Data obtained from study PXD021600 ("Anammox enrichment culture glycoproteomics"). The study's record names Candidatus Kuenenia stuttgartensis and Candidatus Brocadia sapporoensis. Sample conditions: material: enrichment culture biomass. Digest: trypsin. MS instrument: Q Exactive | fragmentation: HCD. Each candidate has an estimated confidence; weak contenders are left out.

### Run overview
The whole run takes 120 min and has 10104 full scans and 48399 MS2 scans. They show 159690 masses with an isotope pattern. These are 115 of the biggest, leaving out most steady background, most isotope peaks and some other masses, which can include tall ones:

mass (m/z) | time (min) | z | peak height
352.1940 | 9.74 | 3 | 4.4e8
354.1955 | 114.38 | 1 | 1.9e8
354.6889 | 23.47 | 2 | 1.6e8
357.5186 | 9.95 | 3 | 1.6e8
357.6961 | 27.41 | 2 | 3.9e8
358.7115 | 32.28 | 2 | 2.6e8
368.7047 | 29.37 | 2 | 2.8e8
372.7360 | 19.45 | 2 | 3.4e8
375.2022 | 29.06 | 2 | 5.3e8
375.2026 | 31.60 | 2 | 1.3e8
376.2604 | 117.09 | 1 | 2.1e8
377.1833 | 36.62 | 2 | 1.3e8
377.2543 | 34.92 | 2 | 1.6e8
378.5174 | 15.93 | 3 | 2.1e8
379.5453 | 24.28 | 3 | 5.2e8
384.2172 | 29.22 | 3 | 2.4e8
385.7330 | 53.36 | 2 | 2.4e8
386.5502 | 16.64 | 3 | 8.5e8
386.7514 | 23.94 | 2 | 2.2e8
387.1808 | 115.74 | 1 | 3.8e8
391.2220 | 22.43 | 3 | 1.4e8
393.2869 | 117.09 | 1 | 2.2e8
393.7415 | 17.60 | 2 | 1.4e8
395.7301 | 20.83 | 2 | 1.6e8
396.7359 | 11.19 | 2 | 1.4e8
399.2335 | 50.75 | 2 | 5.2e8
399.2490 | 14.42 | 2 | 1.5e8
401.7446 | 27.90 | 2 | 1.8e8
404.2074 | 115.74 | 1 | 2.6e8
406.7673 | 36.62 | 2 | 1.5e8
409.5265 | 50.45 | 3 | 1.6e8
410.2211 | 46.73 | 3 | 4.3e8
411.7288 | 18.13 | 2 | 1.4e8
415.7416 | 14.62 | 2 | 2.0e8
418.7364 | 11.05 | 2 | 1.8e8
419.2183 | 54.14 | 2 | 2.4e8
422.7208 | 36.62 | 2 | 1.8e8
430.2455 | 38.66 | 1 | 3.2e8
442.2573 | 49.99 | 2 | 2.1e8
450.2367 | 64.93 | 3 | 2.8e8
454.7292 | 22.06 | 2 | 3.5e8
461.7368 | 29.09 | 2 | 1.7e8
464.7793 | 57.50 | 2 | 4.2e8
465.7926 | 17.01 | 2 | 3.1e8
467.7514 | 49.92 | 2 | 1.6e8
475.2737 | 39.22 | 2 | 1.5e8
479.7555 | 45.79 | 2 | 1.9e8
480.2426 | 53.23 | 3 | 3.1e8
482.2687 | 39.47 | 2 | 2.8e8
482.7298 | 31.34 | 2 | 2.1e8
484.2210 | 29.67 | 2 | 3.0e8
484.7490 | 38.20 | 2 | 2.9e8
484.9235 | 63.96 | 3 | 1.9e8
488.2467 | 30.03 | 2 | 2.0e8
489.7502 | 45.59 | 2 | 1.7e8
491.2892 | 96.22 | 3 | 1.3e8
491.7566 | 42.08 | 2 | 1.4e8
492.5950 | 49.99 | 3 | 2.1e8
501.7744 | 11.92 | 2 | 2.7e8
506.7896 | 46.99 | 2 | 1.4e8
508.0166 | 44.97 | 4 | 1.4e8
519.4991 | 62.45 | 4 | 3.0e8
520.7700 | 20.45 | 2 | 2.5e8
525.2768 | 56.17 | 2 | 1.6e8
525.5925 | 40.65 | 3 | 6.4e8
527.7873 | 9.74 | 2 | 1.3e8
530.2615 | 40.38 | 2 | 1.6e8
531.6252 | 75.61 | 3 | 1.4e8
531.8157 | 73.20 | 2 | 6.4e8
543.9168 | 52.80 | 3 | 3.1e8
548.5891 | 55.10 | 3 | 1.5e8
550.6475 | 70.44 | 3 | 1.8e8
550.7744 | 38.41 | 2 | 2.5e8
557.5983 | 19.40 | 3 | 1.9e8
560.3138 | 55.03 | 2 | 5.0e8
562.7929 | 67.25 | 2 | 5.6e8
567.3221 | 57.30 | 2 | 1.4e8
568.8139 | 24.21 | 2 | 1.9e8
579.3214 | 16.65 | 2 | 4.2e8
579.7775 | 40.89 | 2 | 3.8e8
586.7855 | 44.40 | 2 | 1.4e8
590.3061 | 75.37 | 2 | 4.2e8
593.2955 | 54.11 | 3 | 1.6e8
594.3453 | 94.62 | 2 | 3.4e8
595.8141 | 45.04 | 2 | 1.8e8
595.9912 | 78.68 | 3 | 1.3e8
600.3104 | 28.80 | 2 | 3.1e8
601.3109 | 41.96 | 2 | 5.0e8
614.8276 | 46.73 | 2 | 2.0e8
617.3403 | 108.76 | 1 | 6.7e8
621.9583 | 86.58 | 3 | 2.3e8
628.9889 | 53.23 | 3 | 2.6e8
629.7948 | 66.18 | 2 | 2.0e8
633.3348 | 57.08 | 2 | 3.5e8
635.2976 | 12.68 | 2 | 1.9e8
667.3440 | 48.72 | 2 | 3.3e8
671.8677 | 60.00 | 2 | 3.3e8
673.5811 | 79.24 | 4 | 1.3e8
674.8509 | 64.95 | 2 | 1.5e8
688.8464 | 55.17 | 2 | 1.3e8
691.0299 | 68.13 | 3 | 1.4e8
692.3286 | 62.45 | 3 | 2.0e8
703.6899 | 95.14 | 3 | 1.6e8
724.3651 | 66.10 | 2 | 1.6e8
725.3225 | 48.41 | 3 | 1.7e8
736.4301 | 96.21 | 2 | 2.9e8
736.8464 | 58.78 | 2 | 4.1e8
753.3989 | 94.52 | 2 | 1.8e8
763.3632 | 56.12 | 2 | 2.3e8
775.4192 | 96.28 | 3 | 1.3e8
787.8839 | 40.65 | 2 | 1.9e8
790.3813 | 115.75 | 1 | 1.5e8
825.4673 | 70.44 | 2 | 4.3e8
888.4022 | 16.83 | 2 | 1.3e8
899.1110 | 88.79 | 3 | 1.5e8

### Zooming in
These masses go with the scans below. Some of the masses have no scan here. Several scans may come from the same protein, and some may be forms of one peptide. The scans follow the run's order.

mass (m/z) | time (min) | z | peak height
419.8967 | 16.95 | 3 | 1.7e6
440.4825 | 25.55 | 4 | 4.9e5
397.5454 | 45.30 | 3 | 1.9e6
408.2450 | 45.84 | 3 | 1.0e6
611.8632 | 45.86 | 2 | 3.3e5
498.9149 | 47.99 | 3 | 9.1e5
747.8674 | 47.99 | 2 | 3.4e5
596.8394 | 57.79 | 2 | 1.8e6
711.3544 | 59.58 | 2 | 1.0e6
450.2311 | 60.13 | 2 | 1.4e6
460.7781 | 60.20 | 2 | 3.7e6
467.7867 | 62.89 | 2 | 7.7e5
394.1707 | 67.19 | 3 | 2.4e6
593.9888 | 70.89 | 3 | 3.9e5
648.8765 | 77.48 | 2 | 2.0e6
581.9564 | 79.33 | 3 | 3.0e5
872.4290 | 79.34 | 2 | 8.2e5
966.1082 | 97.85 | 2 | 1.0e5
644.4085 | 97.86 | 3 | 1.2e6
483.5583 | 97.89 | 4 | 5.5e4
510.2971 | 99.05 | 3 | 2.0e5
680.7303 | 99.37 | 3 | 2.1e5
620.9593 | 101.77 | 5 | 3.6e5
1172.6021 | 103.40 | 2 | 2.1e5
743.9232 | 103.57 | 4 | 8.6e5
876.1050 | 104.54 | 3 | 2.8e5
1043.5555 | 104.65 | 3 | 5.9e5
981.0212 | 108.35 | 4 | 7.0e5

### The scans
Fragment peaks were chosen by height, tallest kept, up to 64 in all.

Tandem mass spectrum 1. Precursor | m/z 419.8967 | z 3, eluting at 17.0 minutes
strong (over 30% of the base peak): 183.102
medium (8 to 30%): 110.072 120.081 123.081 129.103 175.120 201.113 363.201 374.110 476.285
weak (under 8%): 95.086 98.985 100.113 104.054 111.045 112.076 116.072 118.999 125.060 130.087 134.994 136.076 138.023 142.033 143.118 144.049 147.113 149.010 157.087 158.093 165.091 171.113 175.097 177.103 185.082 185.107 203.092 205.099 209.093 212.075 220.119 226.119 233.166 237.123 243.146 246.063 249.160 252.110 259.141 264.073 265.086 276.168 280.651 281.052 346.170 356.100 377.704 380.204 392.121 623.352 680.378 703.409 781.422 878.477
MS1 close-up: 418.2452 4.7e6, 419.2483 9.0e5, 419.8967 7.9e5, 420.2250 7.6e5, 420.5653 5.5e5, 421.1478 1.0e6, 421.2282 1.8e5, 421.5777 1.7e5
Peak labels: immonium H = 110.07; immonium F = 120.08; y1-NH3 = 158.09; y1 = 175.12; b2 = 252.11; y2-NH3 = 259.14; y2 = 276.17; b5-H2O(2+) = 280.65; y3-NH3 = 346.17; y3 = 363.20; b3 = 380.20; y4 = 476.29; y5 = 623.35; y6 = 680.38; y7 = 781.42; y8 = 878.48
Peptide: HNKPTGFLSTR (firm)
From: CBS domain-containing protein (kuste3937, Q1Q3V8, Kuenenia stuttgartiensis)

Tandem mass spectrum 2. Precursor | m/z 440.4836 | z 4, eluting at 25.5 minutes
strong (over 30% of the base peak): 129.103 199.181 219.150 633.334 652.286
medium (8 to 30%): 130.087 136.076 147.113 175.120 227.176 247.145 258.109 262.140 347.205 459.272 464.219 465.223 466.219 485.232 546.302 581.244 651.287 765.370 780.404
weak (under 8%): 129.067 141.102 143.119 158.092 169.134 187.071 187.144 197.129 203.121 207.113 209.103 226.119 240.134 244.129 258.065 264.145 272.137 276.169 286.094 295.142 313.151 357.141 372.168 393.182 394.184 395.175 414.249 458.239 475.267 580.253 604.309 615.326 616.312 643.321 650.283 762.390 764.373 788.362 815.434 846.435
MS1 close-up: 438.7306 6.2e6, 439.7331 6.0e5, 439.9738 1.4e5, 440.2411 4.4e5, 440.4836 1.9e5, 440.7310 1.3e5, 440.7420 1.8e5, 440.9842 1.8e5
Peak labels: y1-NH3 = 158.09; y1 = 175.12; y2 = 276.17; y3 = 347.21; y4-NH3 = 458.24; y4 = 475.27; b5 = 485.23; y5 = 604.31; y7 = 846.44
Peptide: KPGDSVSNKELEQATR (good)
From: CBS domain-containing protein (kuste3937, Q1Q3V8, Kuenenia stuttgartiensis)

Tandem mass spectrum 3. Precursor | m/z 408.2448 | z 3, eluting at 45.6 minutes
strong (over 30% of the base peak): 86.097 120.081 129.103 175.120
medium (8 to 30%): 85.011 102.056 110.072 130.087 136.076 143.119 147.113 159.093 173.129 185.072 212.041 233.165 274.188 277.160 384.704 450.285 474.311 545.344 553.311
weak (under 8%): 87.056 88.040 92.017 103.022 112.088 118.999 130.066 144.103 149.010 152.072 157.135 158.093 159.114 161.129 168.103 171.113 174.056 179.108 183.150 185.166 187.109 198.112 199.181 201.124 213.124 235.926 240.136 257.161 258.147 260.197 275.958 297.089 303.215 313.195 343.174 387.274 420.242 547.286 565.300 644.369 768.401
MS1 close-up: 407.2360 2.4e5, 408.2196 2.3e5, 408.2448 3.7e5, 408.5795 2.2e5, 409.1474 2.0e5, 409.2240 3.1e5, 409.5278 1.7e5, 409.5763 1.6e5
Peak labels: immonium L/I = 86.10; immonium R-NH3 = 112.09; immonium Y = 136.08; y1-NH3 = 158.09; y1 = 175.12; y2-NH3 = 257.16; y2 = 274.19; y3 = 387.27; y4 = 474.31; y5 = 545.34; b5-H2O = 547.29; b5 = 565.30
Peptide: KYVSSLASIVR (firm)
From: CBS domain-containing protein (kuste3937, Q1Q3V8, Kuenenia stuttgartiensis)

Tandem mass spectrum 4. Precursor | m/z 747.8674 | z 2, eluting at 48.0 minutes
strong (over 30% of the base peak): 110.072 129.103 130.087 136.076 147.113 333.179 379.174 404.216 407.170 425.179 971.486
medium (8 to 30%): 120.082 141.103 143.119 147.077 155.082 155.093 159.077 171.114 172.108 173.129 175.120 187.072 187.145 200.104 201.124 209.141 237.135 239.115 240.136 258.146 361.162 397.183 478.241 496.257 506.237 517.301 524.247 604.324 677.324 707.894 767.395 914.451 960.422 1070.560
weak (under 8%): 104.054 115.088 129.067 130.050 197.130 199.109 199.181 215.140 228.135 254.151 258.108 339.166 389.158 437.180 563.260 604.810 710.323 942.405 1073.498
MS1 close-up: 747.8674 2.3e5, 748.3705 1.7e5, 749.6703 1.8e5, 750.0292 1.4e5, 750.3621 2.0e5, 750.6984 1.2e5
Peak labels: immonium H = 110.07; immonium F = 120.08; internal-AG = 129.07; y1-H2O = 129.10; y1-NH3 = 130.09; immonium Y = 136.08; y1 = 147.11; a2 = 159.08; internal-SL-CO = 173.13; b2 = 187.07; internal-SL = 201.12; internal-HV-CO = 209.14; internal-HV = 237.14; internal-TH = 239.12; internal-AGE = 258.11; y2-H2O = 258.15; y3 = 333.18; a4 = 397.18; y4 = 404.22; b4-H2O = 407.17; b4 = 425.18; b5-H2O = 506.24; y5 = 517.30; b5 = 524.25; b6-H2O = 563.26; b7-H2O = 710.32; y7 = 767.40; b9-H2O = 960.42; y9 = 971.49; y10 = 1070.56; b10-H2O = 1073.50
Peptide: EGTHVGFYSLAGEK (firm)
From: CBS domain-containing protein (kuste3937, Q1Q3V8, Kuenenia stuttgartiensis)

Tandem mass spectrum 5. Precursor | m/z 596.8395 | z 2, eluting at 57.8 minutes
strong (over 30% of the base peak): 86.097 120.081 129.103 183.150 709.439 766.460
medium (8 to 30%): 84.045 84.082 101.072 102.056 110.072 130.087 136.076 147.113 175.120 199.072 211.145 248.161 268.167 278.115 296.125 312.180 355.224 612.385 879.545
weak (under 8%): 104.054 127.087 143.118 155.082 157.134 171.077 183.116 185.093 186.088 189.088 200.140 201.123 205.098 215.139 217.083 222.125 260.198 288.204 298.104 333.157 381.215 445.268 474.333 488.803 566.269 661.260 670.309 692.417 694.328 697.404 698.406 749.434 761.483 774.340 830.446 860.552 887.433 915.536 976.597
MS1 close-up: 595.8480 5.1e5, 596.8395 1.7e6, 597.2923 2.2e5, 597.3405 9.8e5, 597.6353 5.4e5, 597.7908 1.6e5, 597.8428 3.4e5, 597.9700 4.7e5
Peak labels: immonium E-H2O = 84.05; immonium L/I = 86.10; a1 = 102.06; internal-GP-CO = 127.09; internal-GP = 155.08; y1 = 175.12; internal-PI-CO = 183.15; internal-SP = 185.09; a2 = 189.09; b2-H2O = 199.07; internal-PI = 211.15; b2 = 217.08; internal-PIG = 268.17; y2 = 288.20; b3-H2O = 296.13; y6(2+) = 355.22; y9(2+) = 488.80; y5 = 612.39; y6-NH3 = 692.42; y6 = 709.44; y7-NH3 = 749.43; y7 = 766.46; y8 = 879.55; y9 = 976.60
Peptide: ESPIGPPINIR (firm)
From: Methyltransferase domain-containing protein (KsCSTR_36750, Q1Q6F1, Kuenenia stuttgartiensis)
Looks chimeric with: TGDSHYILPIQYNNR [z=3] - y4 = 566.27; b6 = 661.26; y5 = 694.33; b7 = 774.34; b8 = 887.43

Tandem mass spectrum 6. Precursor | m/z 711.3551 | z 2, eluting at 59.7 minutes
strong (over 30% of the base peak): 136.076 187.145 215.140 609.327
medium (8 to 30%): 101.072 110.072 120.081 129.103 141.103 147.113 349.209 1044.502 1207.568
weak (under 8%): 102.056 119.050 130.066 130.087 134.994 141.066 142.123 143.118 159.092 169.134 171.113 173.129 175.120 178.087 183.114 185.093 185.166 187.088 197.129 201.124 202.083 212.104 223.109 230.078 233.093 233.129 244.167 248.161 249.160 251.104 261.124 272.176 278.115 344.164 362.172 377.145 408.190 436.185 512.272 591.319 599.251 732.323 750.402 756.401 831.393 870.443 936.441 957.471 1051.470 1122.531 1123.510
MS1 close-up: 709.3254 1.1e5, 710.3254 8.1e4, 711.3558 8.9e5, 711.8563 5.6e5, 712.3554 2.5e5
Peak labels: immonium F = 120.08; y1-H2O = 129.10; y1-NH3 = 130.09; immonium Y = 136.08; y1 = 147.11; a2 = 187.15; b2-H2O = 197.13; internal-SN = 202.08; b2 = 215.14; internal-YS-CO = 223.11; internal-YS-H2O = 233.09; internal-PY-CO = 233.13; y2 = 248.16; internal-YS = 251.10; internal-PY = 261.12; internal-PYT-H2O = 344.16; y3 = 349.21; internal-PYT = 362.17; internal-SSNF = 436.19; y4 = 512.27; y5-H2O = 591.32; y5 = 609.33; y6 = 756.40; y7 = 870.44; y8 = 957.47; y9 = 1044.50; y10 = 1207.57
Peptide: TLYSSNFPYTTK (firm)
From: CBS domain-containing protein (kuste3937, Q1Q3V8, Kuenenia stuttgartiensis)

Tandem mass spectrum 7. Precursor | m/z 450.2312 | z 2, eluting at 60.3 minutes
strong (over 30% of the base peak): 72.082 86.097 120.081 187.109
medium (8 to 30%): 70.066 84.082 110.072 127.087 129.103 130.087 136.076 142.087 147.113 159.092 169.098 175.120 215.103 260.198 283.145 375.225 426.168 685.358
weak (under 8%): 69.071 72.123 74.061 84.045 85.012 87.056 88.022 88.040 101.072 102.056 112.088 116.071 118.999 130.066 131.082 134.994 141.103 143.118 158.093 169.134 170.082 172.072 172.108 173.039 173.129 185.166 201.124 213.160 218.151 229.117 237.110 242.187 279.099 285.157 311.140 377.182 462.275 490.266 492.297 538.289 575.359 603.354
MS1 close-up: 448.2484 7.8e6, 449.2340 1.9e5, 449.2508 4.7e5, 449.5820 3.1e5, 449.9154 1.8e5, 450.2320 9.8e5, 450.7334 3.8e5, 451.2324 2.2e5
Peak labels: immonium V = 72.08; immonium K-NH3 = 84.08; immonium L/I = 86.10; a1 = 88.04; immonium F = 120.08; y1-H2O = 129.10; y1-NH3 = 130.09; immonium Y = 136.08; y1 = 147.11; a2 = 187.11; internal-DL-CO = 201.12; b2 = 215.10; internal-DL = 229.12; y2-H2O = 242.19; y2 = 260.20; internal-YD = 279.10; internal-FY-CO = 283.15; internal-FY = 311.14; y3 = 375.23; internal-FYD = 426.17; y4 = 538.29; y5 = 685.36
Peptide: DVFYDLK (firm)
From: CBS domain-containing protein (kuste3937, Q1Q3V8, Kuenenia stuttgartiensis)

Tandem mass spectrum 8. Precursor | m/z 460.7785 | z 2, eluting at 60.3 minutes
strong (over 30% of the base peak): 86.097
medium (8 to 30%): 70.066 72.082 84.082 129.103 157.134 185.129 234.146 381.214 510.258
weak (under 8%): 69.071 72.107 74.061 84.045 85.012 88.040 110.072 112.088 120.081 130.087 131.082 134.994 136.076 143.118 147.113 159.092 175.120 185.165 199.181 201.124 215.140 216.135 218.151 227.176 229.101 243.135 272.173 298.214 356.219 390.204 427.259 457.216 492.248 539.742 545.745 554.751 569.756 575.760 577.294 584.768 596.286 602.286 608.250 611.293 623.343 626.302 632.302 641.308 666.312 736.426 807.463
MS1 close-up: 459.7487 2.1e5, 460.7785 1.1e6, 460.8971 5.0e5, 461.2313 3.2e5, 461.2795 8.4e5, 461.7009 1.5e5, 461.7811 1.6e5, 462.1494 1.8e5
Peak labels: immonium E-H2O = 84.05; immonium K-NH3 = 84.08; immonium L/I = 86.10; immonium F = 120.08; y1-H2O = 129.10; y1-NH3 = 130.09; y1 = 147.11; a2 = 157.13; b2 = 185.13; internal-II-CO = 199.18; internal-IE-CO = 215.14; y2-H2O = 216.14; internal-II = 227.18; y2 = 234.15; internal-IE = 243.14; b3 = 298.21; internal-IIE = 356.22; y3 = 381.21; internal-IEF = 390.20; internal-AIIE = 427.26; y4-H2O = 492.25; y4 = 510.26; y5 = 623.34; y6 = 736.43; y7 = 807.46
Peptide: LAIIEFSK (firm)
From: Methyltransferase domain-containing protein (KsCSTR_36750, Q1Q6F1, Kuenenia stuttgartiensis)

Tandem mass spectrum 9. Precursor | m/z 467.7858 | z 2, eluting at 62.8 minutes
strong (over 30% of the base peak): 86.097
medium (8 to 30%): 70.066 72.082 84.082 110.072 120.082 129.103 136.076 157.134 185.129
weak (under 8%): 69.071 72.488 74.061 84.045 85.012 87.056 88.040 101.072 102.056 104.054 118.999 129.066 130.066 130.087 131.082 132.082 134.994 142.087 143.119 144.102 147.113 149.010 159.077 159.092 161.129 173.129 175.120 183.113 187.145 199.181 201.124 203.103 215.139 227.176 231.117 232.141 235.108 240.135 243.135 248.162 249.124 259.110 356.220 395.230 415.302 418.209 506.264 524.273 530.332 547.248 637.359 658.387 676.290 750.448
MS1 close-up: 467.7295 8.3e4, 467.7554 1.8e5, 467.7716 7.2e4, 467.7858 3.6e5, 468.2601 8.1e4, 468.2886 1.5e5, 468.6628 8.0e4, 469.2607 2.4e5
Peak labels: none made
Peptide: no peptide assigned

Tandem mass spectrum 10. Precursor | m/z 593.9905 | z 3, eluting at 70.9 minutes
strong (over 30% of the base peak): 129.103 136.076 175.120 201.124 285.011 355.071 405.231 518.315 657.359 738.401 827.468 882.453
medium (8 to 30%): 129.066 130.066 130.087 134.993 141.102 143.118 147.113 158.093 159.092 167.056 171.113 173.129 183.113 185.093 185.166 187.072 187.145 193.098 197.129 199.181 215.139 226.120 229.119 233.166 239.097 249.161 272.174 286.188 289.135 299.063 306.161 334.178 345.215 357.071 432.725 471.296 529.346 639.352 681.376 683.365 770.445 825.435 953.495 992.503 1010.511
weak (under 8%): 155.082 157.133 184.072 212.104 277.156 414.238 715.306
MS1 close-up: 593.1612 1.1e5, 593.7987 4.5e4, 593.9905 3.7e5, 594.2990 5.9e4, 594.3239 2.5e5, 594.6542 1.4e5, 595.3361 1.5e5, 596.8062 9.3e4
Peak labels: internal-GA = 129.07; immonium Y = 136.08; internal-VA-CO = 143.12; y1-NH3 = 158.09; internal-VA = 171.11; y1 = 175.12; internal-AD = 187.07; internal-DI-CO = 201.12; internal-DI = 229.12; internal-YL-CO = 249.16; internal-YL = 277.16; y2-NH3 = 289.14; y2 = 306.16; internal-GYL = 334.18; y3 = 405.23; b9(2+) = 414.24; y8-H2O(2+) = 432.73; b5 = 471.30; y4 = 518.32; b7-H2O = 639.35; b7 = 657.36; y5 = 681.38; y6 = 738.40; b8 = 770.45; y7 = 825.44; b9 = 827.47; y8 = 882.45; y9 = 953.50; y10-H2O = 992.50; y10 = 1010.51
Peptide: KGSVVADIGAGSGYLVMR (firm)
From: Methyltransferase domain-containing protein (KsCSTR_36750, Q1Q6F1, Kuenenia stuttgartiensis)

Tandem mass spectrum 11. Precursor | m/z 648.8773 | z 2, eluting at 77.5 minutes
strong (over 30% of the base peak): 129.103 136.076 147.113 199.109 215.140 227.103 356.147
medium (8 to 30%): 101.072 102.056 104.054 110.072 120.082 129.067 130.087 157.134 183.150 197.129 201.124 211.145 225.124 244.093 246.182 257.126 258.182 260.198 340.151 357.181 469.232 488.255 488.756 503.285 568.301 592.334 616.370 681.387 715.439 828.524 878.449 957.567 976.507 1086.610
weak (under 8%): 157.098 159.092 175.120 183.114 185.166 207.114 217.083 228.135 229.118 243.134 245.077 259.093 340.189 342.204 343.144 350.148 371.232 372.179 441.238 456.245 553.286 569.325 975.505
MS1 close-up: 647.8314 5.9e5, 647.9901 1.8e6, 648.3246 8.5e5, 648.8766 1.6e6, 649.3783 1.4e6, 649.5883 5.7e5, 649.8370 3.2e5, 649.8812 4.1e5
Peak labels: immonium E = 102.06; y1-H2O = 129.10; y1-NH3 = 130.09; y1 = 147.11; a2 = 183.15; b2 = 211.15; y2 = 260.20; b3 = 340.19; internal-ELV = 342.20; internal-PEE = 356.15; internal-INE = 357.18; y3-H2O = 371.23; internal-EEL = 372.18; a4 = 441.24; internal-VINE = 456.25; b4 = 469.23; y4 = 503.29; internal-PEELV = 568.30; y10(2+) = 592.33; y5 = 616.37; b6 = 681.39; y6 = 715.44; y7 = 828.52; y8 = 957.57; y9 = 1086.61
Peptide: LPEELVINELK (firm)
From: Methyltransferase domain-containing protein (KsCSTR_36750, Q1Q6F1, Kuenenia stuttgartiensis)

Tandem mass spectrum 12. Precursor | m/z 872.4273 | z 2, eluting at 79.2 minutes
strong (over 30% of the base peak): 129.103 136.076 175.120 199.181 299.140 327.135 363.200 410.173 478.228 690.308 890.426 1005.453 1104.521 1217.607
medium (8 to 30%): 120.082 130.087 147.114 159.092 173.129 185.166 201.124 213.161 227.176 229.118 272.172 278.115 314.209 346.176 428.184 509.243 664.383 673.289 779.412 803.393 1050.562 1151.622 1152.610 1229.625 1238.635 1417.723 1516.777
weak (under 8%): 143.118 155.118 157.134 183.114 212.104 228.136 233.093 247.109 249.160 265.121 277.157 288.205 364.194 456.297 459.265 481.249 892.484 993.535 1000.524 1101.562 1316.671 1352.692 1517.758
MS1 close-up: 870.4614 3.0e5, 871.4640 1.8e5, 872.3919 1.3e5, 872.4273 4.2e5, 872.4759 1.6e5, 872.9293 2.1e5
Peak labels: immonium Y = 136.08; internal-TV-CO = 173.13; y1 = 175.12; internal-TV-H2O = 183.11; internal-VL-CO = 185.17; internal-TV = 201.12; internal-VL = 213.16; internal-YT-H2O = 247.11; internal-YT = 265.12; a2 = 299.14; internal-TVL = 314.21; b2 = 327.14; y3-NH3 = 346.18; y3 = 363.20; b3-H2O = 410.17; b3 = 428.18; y4 = 478.23; b4-H2O = 509.24; y6 = 690.31; y7 = 803.39; y8 = 890.43; y9 = 1005.45; y10 = 1104.52; y11 = 1217.61; y12 = 1316.67; y13 = 1417.72
Peptide: YYTVLVDSLPDDTSR (firm)
From: CBS domain-containing protein (kuste3937, Q1Q3V8, Kuenenia stuttgartiensis)

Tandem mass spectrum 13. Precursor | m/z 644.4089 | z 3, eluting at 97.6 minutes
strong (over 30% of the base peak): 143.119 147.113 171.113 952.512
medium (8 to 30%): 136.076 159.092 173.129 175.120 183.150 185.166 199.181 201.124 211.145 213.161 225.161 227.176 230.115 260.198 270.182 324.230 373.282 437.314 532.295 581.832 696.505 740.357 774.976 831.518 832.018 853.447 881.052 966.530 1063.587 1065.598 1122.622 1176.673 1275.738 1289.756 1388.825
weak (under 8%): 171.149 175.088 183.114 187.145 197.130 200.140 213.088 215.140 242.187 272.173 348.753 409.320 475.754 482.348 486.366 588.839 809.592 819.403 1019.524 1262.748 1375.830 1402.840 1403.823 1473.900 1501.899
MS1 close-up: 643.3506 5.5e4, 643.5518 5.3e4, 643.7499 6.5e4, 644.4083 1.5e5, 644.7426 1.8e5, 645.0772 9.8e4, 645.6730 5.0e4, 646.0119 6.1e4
Peak labels: a2 = 143.12; y1 = 147.11; b2 = 171.11; internal-IP-CO = 183.15; internal-VL-CO = 185.17; y3(2+) = 187.15; internal-LL-CO = 199.18; internal-IP = 211.15; internal-VL = 213.16; internal-LL = 227.18; a3 = 242.19; y2 = 260.20; b3 = 270.18; internal-IPL = 324.23; y6(2+) = 348.75; y3 = 373.28; internal-IPLI = 437.31; internal-VLLR = 482.35; y4 = 486.37; y6 = 696.51; y13(2+) = 774.98; y7 = 809.59; y14(2+) = 831.52; y14(2+) 13C = 832.02; y15(2+) = 881.05; b10 = 1122.62
Peptide: AVVLLRPEEDIPLIIIK (firm)
From: CBS domain-containing protein (kuste3937, Q1Q3V8, Kuenenia stuttgartiensis)

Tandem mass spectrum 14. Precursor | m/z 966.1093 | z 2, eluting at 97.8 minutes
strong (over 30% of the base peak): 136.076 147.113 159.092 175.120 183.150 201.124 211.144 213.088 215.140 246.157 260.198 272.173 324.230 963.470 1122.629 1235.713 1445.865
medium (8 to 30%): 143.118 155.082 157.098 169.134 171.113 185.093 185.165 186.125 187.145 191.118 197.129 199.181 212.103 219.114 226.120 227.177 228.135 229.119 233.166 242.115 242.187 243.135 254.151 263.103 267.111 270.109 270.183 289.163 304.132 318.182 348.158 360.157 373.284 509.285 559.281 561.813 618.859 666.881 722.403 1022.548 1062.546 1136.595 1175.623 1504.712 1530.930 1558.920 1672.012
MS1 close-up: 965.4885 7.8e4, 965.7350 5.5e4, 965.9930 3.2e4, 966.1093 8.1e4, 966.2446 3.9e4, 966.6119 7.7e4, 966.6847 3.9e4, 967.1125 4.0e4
Same neutral mass as scan 13, at another charge and at about the same time. Shared peaks include scan 13's b2, b3, b10, y1, y2 and y3.
Peak labels: a2 = 143.12; y1 = 147.11; b2 = 171.11; a3 = 242.19; y2 = 260.20; b3 = 270.18; internal-IPL = 324.23; y3 = 373.28; b10(2+) = 561.81; b12(2+) = 666.88; b10 = 1122.63; b11 = 1235.71; y13-H2O = 1530.93; b14 = 1558.92; b15 = 1672.01
Peptide: AVVLLRPEEDIPLIIIK (firm)
From: CBS domain-containing protein (kuste3937, Q1Q3V8, Kuenenia stuttgartiensis)

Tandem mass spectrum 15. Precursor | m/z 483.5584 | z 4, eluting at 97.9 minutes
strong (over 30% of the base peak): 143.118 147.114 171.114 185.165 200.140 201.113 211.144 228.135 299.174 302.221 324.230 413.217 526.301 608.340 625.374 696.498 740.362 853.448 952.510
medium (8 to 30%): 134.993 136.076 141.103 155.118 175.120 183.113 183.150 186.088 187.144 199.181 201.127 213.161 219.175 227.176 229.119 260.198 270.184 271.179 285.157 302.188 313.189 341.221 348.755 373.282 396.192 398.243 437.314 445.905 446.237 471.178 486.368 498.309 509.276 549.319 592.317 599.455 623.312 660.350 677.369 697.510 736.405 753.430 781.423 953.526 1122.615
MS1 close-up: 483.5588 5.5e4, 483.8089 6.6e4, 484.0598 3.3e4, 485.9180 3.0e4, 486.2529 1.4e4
Same neutral mass as scan 13, in a different charge state and at about the same time. Shared peaks include scan 13's b10, y1, y2, y3, y3(2+), y4, y6 and y6(2+).
Peak labels: a2 = 143.12; y1 = 147.11; b2 = 171.11; y3(2+) = 187.14; y2 = 260.20; b3 = 270.18; internal-IPL = 324.23; y6(2+) = 348.76; y3 = 373.28; internal-IPLI = 437.31; y4 = 486.37; y5 = 599.46; y6 = 696.50; b10 = 1122.62
Peptide: AVVLLRPEEDIPLIIIK (firm)
From: CBS domain-containing protein (kuste3937, Q1Q3V8, Kuenenia stuttgartiensis)

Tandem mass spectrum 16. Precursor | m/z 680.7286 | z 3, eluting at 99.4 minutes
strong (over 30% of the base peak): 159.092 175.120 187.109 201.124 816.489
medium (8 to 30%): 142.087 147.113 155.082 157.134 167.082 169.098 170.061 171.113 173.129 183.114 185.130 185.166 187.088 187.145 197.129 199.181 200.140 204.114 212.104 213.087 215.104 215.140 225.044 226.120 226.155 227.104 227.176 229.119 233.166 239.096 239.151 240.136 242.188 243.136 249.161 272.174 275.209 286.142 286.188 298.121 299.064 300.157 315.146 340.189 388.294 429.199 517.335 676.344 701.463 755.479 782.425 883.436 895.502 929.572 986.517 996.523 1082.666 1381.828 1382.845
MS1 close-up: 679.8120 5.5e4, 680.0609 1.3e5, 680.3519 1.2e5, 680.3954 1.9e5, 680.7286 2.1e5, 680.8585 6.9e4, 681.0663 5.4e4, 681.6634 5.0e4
Peak labels: y1 = 147.11; immonium W = 159.09; a2 = 187.11; b2 = 215.10; y2 = 275.21; internal-LDA = 300.16; internal-PEL = 340.19; y3 = 388.29; internal-DALE = 429.20; y4 = 517.34; y6 = 701.46; y13(2+) = 755.48; y7 = 816.49; b7 = 883.44; y8 = 929.57; b8 = 996.52; y12 = 1381.83
Peptide: DVWQKPELLLDALEIKK with an M+2 precursor (firm)
From: Methyltransferase domain-containing protein (KsCSTR_36750, Q1Q6F1, Kuenenia stuttgartiensis)

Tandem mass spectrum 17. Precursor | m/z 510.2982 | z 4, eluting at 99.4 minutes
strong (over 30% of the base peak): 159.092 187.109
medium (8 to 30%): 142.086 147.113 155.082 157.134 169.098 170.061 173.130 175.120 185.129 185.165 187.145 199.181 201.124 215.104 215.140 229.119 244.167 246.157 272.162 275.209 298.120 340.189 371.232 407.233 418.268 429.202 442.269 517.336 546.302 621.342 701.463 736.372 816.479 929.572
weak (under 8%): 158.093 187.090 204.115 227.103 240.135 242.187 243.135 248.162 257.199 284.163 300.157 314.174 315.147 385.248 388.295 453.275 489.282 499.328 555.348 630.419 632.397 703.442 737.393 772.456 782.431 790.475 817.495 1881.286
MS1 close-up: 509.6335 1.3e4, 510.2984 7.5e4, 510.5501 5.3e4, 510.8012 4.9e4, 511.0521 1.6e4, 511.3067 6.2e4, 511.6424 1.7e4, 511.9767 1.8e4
Peak labels: y1 = 147.11; internal-AL-CO = 157.13; immonium W = 159.09; internal-AL = 185.13; a2 = 187.11; internal-LD-CO = 201.12; b2 = 215.10; internal-EL-CO = 215.14; internal-PE = 227.10; internal-LD = 229.12; internal-IK = 242.19; internal-EL = 243.14; y2-H2O = 257.20; y2 = 275.21; internal-LDA = 300.16; internal-ALE = 314.17; internal-WQ = 315.15; internal-PEL = 340.19; internal-EIK = 371.23; y3 = 388.30; internal-DALE = 429.20; internal-PELL = 453.28; y4-H2O = 499.33; y4 = 517.34; b9-H2O(2+) = 546.30; y5 = 630.42; y6 = 701.46; b6-H2O = 736.37; y7 = 816.48; y8 = 929.57
Peptide: DVWQKPELLLDALEIKK (firm)
From: Methyltransferase domain-containing protein (KsCSTR_36750, Q1Q6F1, Kuenenia stuttgartiensis)

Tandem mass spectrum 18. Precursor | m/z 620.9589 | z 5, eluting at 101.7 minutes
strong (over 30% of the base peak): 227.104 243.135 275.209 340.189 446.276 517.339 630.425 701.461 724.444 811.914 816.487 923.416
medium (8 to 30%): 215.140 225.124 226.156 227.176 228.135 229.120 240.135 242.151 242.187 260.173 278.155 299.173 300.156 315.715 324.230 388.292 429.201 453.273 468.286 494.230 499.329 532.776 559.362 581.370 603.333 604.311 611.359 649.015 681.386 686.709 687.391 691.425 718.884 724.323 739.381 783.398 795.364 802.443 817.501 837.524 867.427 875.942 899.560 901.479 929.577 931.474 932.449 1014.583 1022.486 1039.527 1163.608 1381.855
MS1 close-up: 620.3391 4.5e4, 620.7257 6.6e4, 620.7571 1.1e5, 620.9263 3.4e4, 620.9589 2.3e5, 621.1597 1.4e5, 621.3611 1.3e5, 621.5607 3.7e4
Peak labels: y2 = 275.21; internal-LDA = 300.16; y5(2+) = 315.72; b3 = 324.23; internal-PEL = 340.19; y3 = 388.29; internal-DALE = 429.20; internal-PLLE = 453.27; internal-KPEL = 468.29; y4-H2O = 499.33; y4 = 517.34; y5 = 630.43; b16(3+) = 649.02; internal-PELLLD = 681.39; b17(3+) = 686.71; y12(2+) = 691.43; y6 = 701.46; y7 = 816.49; y8 = 929.58; y12 = 1381.86
Peptide: IPLLENPERDVWQKPELLLDALEIKK with an M+1 precursor (fair); else IPLLEN(deam)PERDVWQKPELLLDALEIKK (speculative)
The 1 Da shift has two readings: isotope or deamidation.
From: Methyltransferase domain-containing protein (KsCSTR_36750, Q1Q6F1, Kuenenia stuttgartiensis)

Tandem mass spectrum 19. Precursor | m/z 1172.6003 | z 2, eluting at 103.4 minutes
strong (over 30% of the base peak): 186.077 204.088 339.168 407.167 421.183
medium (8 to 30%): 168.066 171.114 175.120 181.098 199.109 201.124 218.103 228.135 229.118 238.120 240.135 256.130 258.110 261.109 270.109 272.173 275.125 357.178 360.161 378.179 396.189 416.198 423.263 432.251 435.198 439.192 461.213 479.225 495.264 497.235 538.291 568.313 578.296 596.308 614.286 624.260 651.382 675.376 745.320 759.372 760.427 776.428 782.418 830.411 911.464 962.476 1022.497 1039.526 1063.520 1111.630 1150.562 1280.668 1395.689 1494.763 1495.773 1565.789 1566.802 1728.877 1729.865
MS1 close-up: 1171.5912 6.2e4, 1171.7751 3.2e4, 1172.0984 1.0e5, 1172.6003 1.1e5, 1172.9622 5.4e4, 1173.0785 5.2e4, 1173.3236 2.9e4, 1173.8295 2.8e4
Peak labels: a3 = 228.14; b3-H2O = 238.12; b3 = 256.13; b4-H2O = 339.17; b4 = 357.18; internal-MLD = 360.16; b5-H2O = 396.19; y3 = 423.26; b6-H2O = 497.24; y4 = 538.29; b7-H2O = 596.31; y5 = 651.38; b8-H2O = 759.37; y6 = 782.42; b9-H2O = 830.41; y7 = 911.46; y8-NH3 = 1022.50; y8 = 1039.53; y9-NH3 = 1150.56; y10 = 1280.67; y11 = 1395.69; y12 = 1494.76; y12 13C = 1495.77; y13 = 1565.79; y13 13C = 1566.80; y14 = 1728.88
Peptide: TGPTGTVYAVDIQQEMLDYIK with an M+2 precursor (good)
From: Methyltransferase domain-containing protein (KsCSTR_36750, Q1Q6F1, Kuenenia stuttgartiensis)

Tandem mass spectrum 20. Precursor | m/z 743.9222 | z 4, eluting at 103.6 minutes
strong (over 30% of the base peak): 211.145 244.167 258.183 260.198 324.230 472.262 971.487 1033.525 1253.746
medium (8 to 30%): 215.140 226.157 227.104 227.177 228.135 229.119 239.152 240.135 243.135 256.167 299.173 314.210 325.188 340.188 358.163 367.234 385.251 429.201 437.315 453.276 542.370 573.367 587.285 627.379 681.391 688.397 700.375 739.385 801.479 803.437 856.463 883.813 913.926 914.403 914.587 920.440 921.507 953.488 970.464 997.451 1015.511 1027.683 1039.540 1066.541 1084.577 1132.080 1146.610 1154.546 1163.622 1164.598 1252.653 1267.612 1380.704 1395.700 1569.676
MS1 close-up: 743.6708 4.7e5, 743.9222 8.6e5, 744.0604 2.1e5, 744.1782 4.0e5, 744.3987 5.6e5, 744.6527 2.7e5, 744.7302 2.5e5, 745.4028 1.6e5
Peak labels: b2 = 211.15; y2 = 260.20; b3 = 324.23; internal-PEL = 340.19; internal-DALE = 429.20; b4 = 437.32; internal-PLLE = 453.28; y5 = 573.37; y11(2+) = 627.38; internal-PELLLD = 681.39; y6 = 688.40; y7 = 801.48; y11 = 1253.75
Peptide: IPLLENPERDVWQKPELLLDALEIK with an M+1 precursor (fair); else IPLLEN(deam)PERDVWQKPELLLDALEIK (speculative)
The 1 Da shift has two readings: isotope or deamidation.
From: Methyltransferase domain-containing protein (KsCSTR_36750, Q1Q6F1, Kuenenia stuttgartiensis)

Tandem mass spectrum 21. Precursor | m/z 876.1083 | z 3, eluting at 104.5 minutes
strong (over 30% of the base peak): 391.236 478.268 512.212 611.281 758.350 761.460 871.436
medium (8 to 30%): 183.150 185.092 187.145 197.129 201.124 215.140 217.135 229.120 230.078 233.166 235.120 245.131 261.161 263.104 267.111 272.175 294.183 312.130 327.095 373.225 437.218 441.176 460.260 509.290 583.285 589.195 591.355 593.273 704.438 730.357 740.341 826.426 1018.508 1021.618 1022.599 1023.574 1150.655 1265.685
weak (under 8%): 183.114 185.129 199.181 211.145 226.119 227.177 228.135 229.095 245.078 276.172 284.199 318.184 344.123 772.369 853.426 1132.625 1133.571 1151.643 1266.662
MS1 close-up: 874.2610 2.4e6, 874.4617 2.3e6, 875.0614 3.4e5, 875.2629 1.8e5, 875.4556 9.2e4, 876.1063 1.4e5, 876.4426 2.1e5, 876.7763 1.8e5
Peak labels: internal-IS-H2O = 183.11; internal-SP = 185.09; internal-LI-CO = 199.18; internal-IS = 201.12; internal-PF-CO = 217.14; internal-LI = 227.18; internal-NN = 229.10; internal-DN = 230.08; internal-FI-CO = 233.17; internal-DE = 245.08; internal-PF = 245.13; internal-FI = 261.16; internal-FD = 263.10; internal-HE = 267.11; y2-H2O = 276.17; internal-LGL = 284.20; y2 = 294.18; b3 = 312.13; internal-AVF = 318.18; internal-DNN = 344.12; y3-H2O = 373.23; y3 = 391.24; internal-HEAV = 437.22; b4 = 441.18; y4-H2O = 460.26; y4 = 478.27; b5 = 512.21; a6 = 583.29; y5 = 591.36; b6-H2O = 593.27; b6 = 611.28; y6 = 704.44; a7 = 730.36; b7-H2O = 740.34; b7 = 758.35; y7 = 761.46; b8-H2O = 853.43; b8 = 871.44; b9 = 1018.51; y9 = 1021.62; y10 = 1150.66; y11 = 1265.69
Peptide: SSHEAVFIFDNNDEFLGLISPFK (good)
From: CBS domain-containing protein (kuste3937, Q1Q3V8, Kuenenia stuttgartiensis)

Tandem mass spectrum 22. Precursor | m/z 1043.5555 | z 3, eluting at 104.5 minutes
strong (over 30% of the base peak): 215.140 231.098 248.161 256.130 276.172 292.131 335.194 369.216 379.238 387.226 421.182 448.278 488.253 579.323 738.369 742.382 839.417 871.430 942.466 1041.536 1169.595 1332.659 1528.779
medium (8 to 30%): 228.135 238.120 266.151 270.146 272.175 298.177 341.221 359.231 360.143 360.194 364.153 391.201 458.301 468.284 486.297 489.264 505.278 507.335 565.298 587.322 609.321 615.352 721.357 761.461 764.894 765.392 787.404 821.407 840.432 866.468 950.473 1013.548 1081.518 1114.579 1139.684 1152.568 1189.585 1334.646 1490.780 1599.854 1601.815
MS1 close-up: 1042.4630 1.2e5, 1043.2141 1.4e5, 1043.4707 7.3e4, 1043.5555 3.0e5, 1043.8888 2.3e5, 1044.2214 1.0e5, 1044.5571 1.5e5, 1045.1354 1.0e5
Peak labels: internal-IT = 215.14; internal-QV = 228.14; internal-TE = 231.10; y2 = 248.16; b3-H2O = 256.13; internal-PPA = 266.15; internal-FK = 276.17; internal-YQ = 292.13; internal-TPV = 298.18; y3 = 335.19; a4 = 359.23; internal-TEE = 360.14; internal-PVY = 360.19; internal-AEY = 364.15; b4-H2O = 369.22; internal-PPAI = 379.24; b4 = 387.23; internal-VYQ = 391.20; y4 = 448.28; a5 = 458.30; b5-H2O = 468.28; b5 = 486.30; internal-PVYQ = 488.25; y5 = 579.32; internal-PVYQV = 587.32; b6-H2O = 615.35; y6 = 742.38; b7 = 761.46; y13(2+) = 764.89; y13(2+) 13C = 765.39; y7 = 871.43; y8 = 942.47; y9 = 1041.54; b11 = 1139.68; y10-NH3 = 1152.57; y10 = 1169.60; y11 = 1332.66; y13 = 1528.78; b15 = 1599.85
Peptide: VSSIVFKPPAITEETPVYQVAEYMLSTK with an M+1 precursor (firm)
From: CBS domain-containing protein (kuste3937, Q1Q3V8, Kuenenia stuttgartiensis)

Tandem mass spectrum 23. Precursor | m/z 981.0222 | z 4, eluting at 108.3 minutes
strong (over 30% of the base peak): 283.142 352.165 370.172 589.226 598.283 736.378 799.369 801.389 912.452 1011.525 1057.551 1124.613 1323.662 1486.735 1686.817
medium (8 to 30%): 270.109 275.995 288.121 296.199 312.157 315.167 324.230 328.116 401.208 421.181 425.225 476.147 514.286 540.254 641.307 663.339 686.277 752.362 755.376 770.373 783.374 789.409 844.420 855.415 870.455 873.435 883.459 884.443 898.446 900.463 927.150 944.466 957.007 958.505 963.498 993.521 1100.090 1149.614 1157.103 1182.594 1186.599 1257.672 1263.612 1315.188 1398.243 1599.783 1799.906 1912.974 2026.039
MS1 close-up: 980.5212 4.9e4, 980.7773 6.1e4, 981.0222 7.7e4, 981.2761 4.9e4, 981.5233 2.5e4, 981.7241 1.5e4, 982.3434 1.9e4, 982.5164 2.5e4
Peak labels: internal-DTA-H2O = 270.11; internal-PAN = 283.14; internal-DTA = 288.12; internal-PVD = 312.16; internal-NSI = 315.17; internal-PLL = 324.23; internal-DDP = 328.12; internal-PANS = 370.17; internal-IDTA = 401.21; y3 = 425.23; y4 = 540.25; internal-PANSID = 598.28; y6 = 736.38; b8-H2O = 783.37; b8 = 801.39; y7-H2O = 855.42; y7 = 873.44; b9 = 898.45; y15(2+) = 900.46; y8 = 944.47; y16(2+) = 957.01; b10-H2O = 993.52; b10 = 1011.53; y9 = 1057.55; b11 = 1124.61; y20(2+) = 1157.10; y10 = 1186.60; y11 = 1323.66; y25(2+) = 1398.24; y12 = 1486.74; y13 = 1599.78; y14 = 1686.82; y15 = 1799.91; y16 = 1912.97
Peptide: LVLGGMDDPLLPANSIDTAILLSIYHEIAHPVDFMK with an M+2 precursor (firm)
From: Methyltransferase domain-containing protein (KsCSTR_36750, Q1Q6F1, Kuenenia stuttgartiensis)

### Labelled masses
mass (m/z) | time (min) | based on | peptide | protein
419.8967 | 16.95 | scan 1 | HNKPTGFLSTR | CBS domain-containing protein (Q1Q3V8)
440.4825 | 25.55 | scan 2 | KPGDSVSNKELEQATR | CBS domain-containing protein (Q1Q3V8)
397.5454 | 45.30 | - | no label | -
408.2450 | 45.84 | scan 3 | KYVSSLASIVR | CBS domain-containing protein (Q1Q3V8)
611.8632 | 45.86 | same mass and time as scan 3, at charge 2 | KYVSSLASIVR | CBS domain-containing protein (Q1Q3V8)
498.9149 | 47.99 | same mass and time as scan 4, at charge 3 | EGTHVGFYSLAGEK | CBS domain-containing protein (Q1Q3V8)
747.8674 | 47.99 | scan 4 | EGTHVGFYSLAGEK | CBS domain-containing protein (Q1Q3V8)
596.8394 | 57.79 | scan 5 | ESPIGPPINIR | Methyltransferase domain-containing protein (Q1Q6F1)
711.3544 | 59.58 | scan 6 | TLYSSNFPYTTK | CBS domain-containing protein (Q1Q3V8)
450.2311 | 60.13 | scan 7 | DVFYDLK | CBS domain-containing protein (Q1Q3V8)
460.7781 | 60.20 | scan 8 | LAIIEFSK | Methyltransferase domain-containing protein (Q1Q6F1)
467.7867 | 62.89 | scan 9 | no label | -
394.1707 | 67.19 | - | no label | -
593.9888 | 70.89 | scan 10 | KGSVVADIGAGSGYLVMR | Methyltransferase domain-containing protein (Q1Q6F1)
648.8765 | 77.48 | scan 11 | LPEELVINELK | Methyltransferase domain-containing protein (Q1Q6F1)
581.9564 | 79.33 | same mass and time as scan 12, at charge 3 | YYTVLVDSLPDDTSR | CBS domain-containing protein (Q1Q3V8)
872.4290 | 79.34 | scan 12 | YYTVLVDSLPDDTSR | CBS domain-containing protein (Q1Q3V8)
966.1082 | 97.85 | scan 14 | AVVLLRPEEDIPLIIIK | CBS domain-containing protein (Q1Q3V8)
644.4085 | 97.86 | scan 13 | AVVLLRPEEDIPLIIIK | CBS domain-containing protein (Q1Q3V8)
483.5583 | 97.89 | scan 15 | AVVLLRPEEDIPLIIIK | CBS domain-containing protein (Q1Q3V8)
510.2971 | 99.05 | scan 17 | DVWQKPELLLDALEIKK | Methyltransferase domain-containing protein (Q1Q6F1)
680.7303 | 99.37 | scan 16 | DVWQKPELLLDALEIKK with an M+2 precursor | Methyltransferase domain-containing protein (Q1Q6F1)
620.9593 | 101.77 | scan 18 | IPLLENPERDVWQKPELLLDALEIKK with an M+1 precursor (uncertain) | Methyltransferase domain-containing protein (Q1Q6F1)
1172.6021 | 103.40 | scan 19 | TGPTGTVYAVDIQQEMLDYIK with an M+2 precursor | Methyltransferase domain-containing protein (Q1Q6F1)
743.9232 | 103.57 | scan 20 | IPLLENPERDVWQKPELLLDALEIK with an M+1 precursor (uncertain) | Methyltransferase domain-containing protein (Q1Q6F1)
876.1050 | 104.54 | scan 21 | SSHEAVFIFDNNDEFLGLISPFK | CBS domain-containing protein (Q1Q3V8)
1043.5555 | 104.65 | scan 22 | VSSIVFKPPAITEETPVYQVAEYMLSTK with an M+1 precursor | CBS domain-containing protein (Q1Q3V8)
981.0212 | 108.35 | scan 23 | LVLGGMDDPLLPANSIDTAILLSIYHEIAHPVDFMK with an M+2 precursor | Methyltransferase domain-containing protein (Q1Q6F1)

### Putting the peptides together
- Scans 1, 2, 3, 4, 6, 7, 12, 13, 14, 15, 21 and 22: 10 peptides of CBS domain-containing protein (kuste3937, Q1Q3V8, Kuenenia stuttgartiensis). These scans cover residues 13-23, 39-101, 157-163, 204-217, 228-242, 263-273 and 278-310 of its 396 residues.
- Scans 5, 8, 10, 11, 16, 17, 18, 19, 20 and 23: 9 peptides of Methyltransferase domain-containing protein (KsCSTR_36750, Q1Q6F1, Kuenenia stuttgartiensis). These scans cover residues 44-86, 91-111, 124-159 and 171-200 of its 227 residues.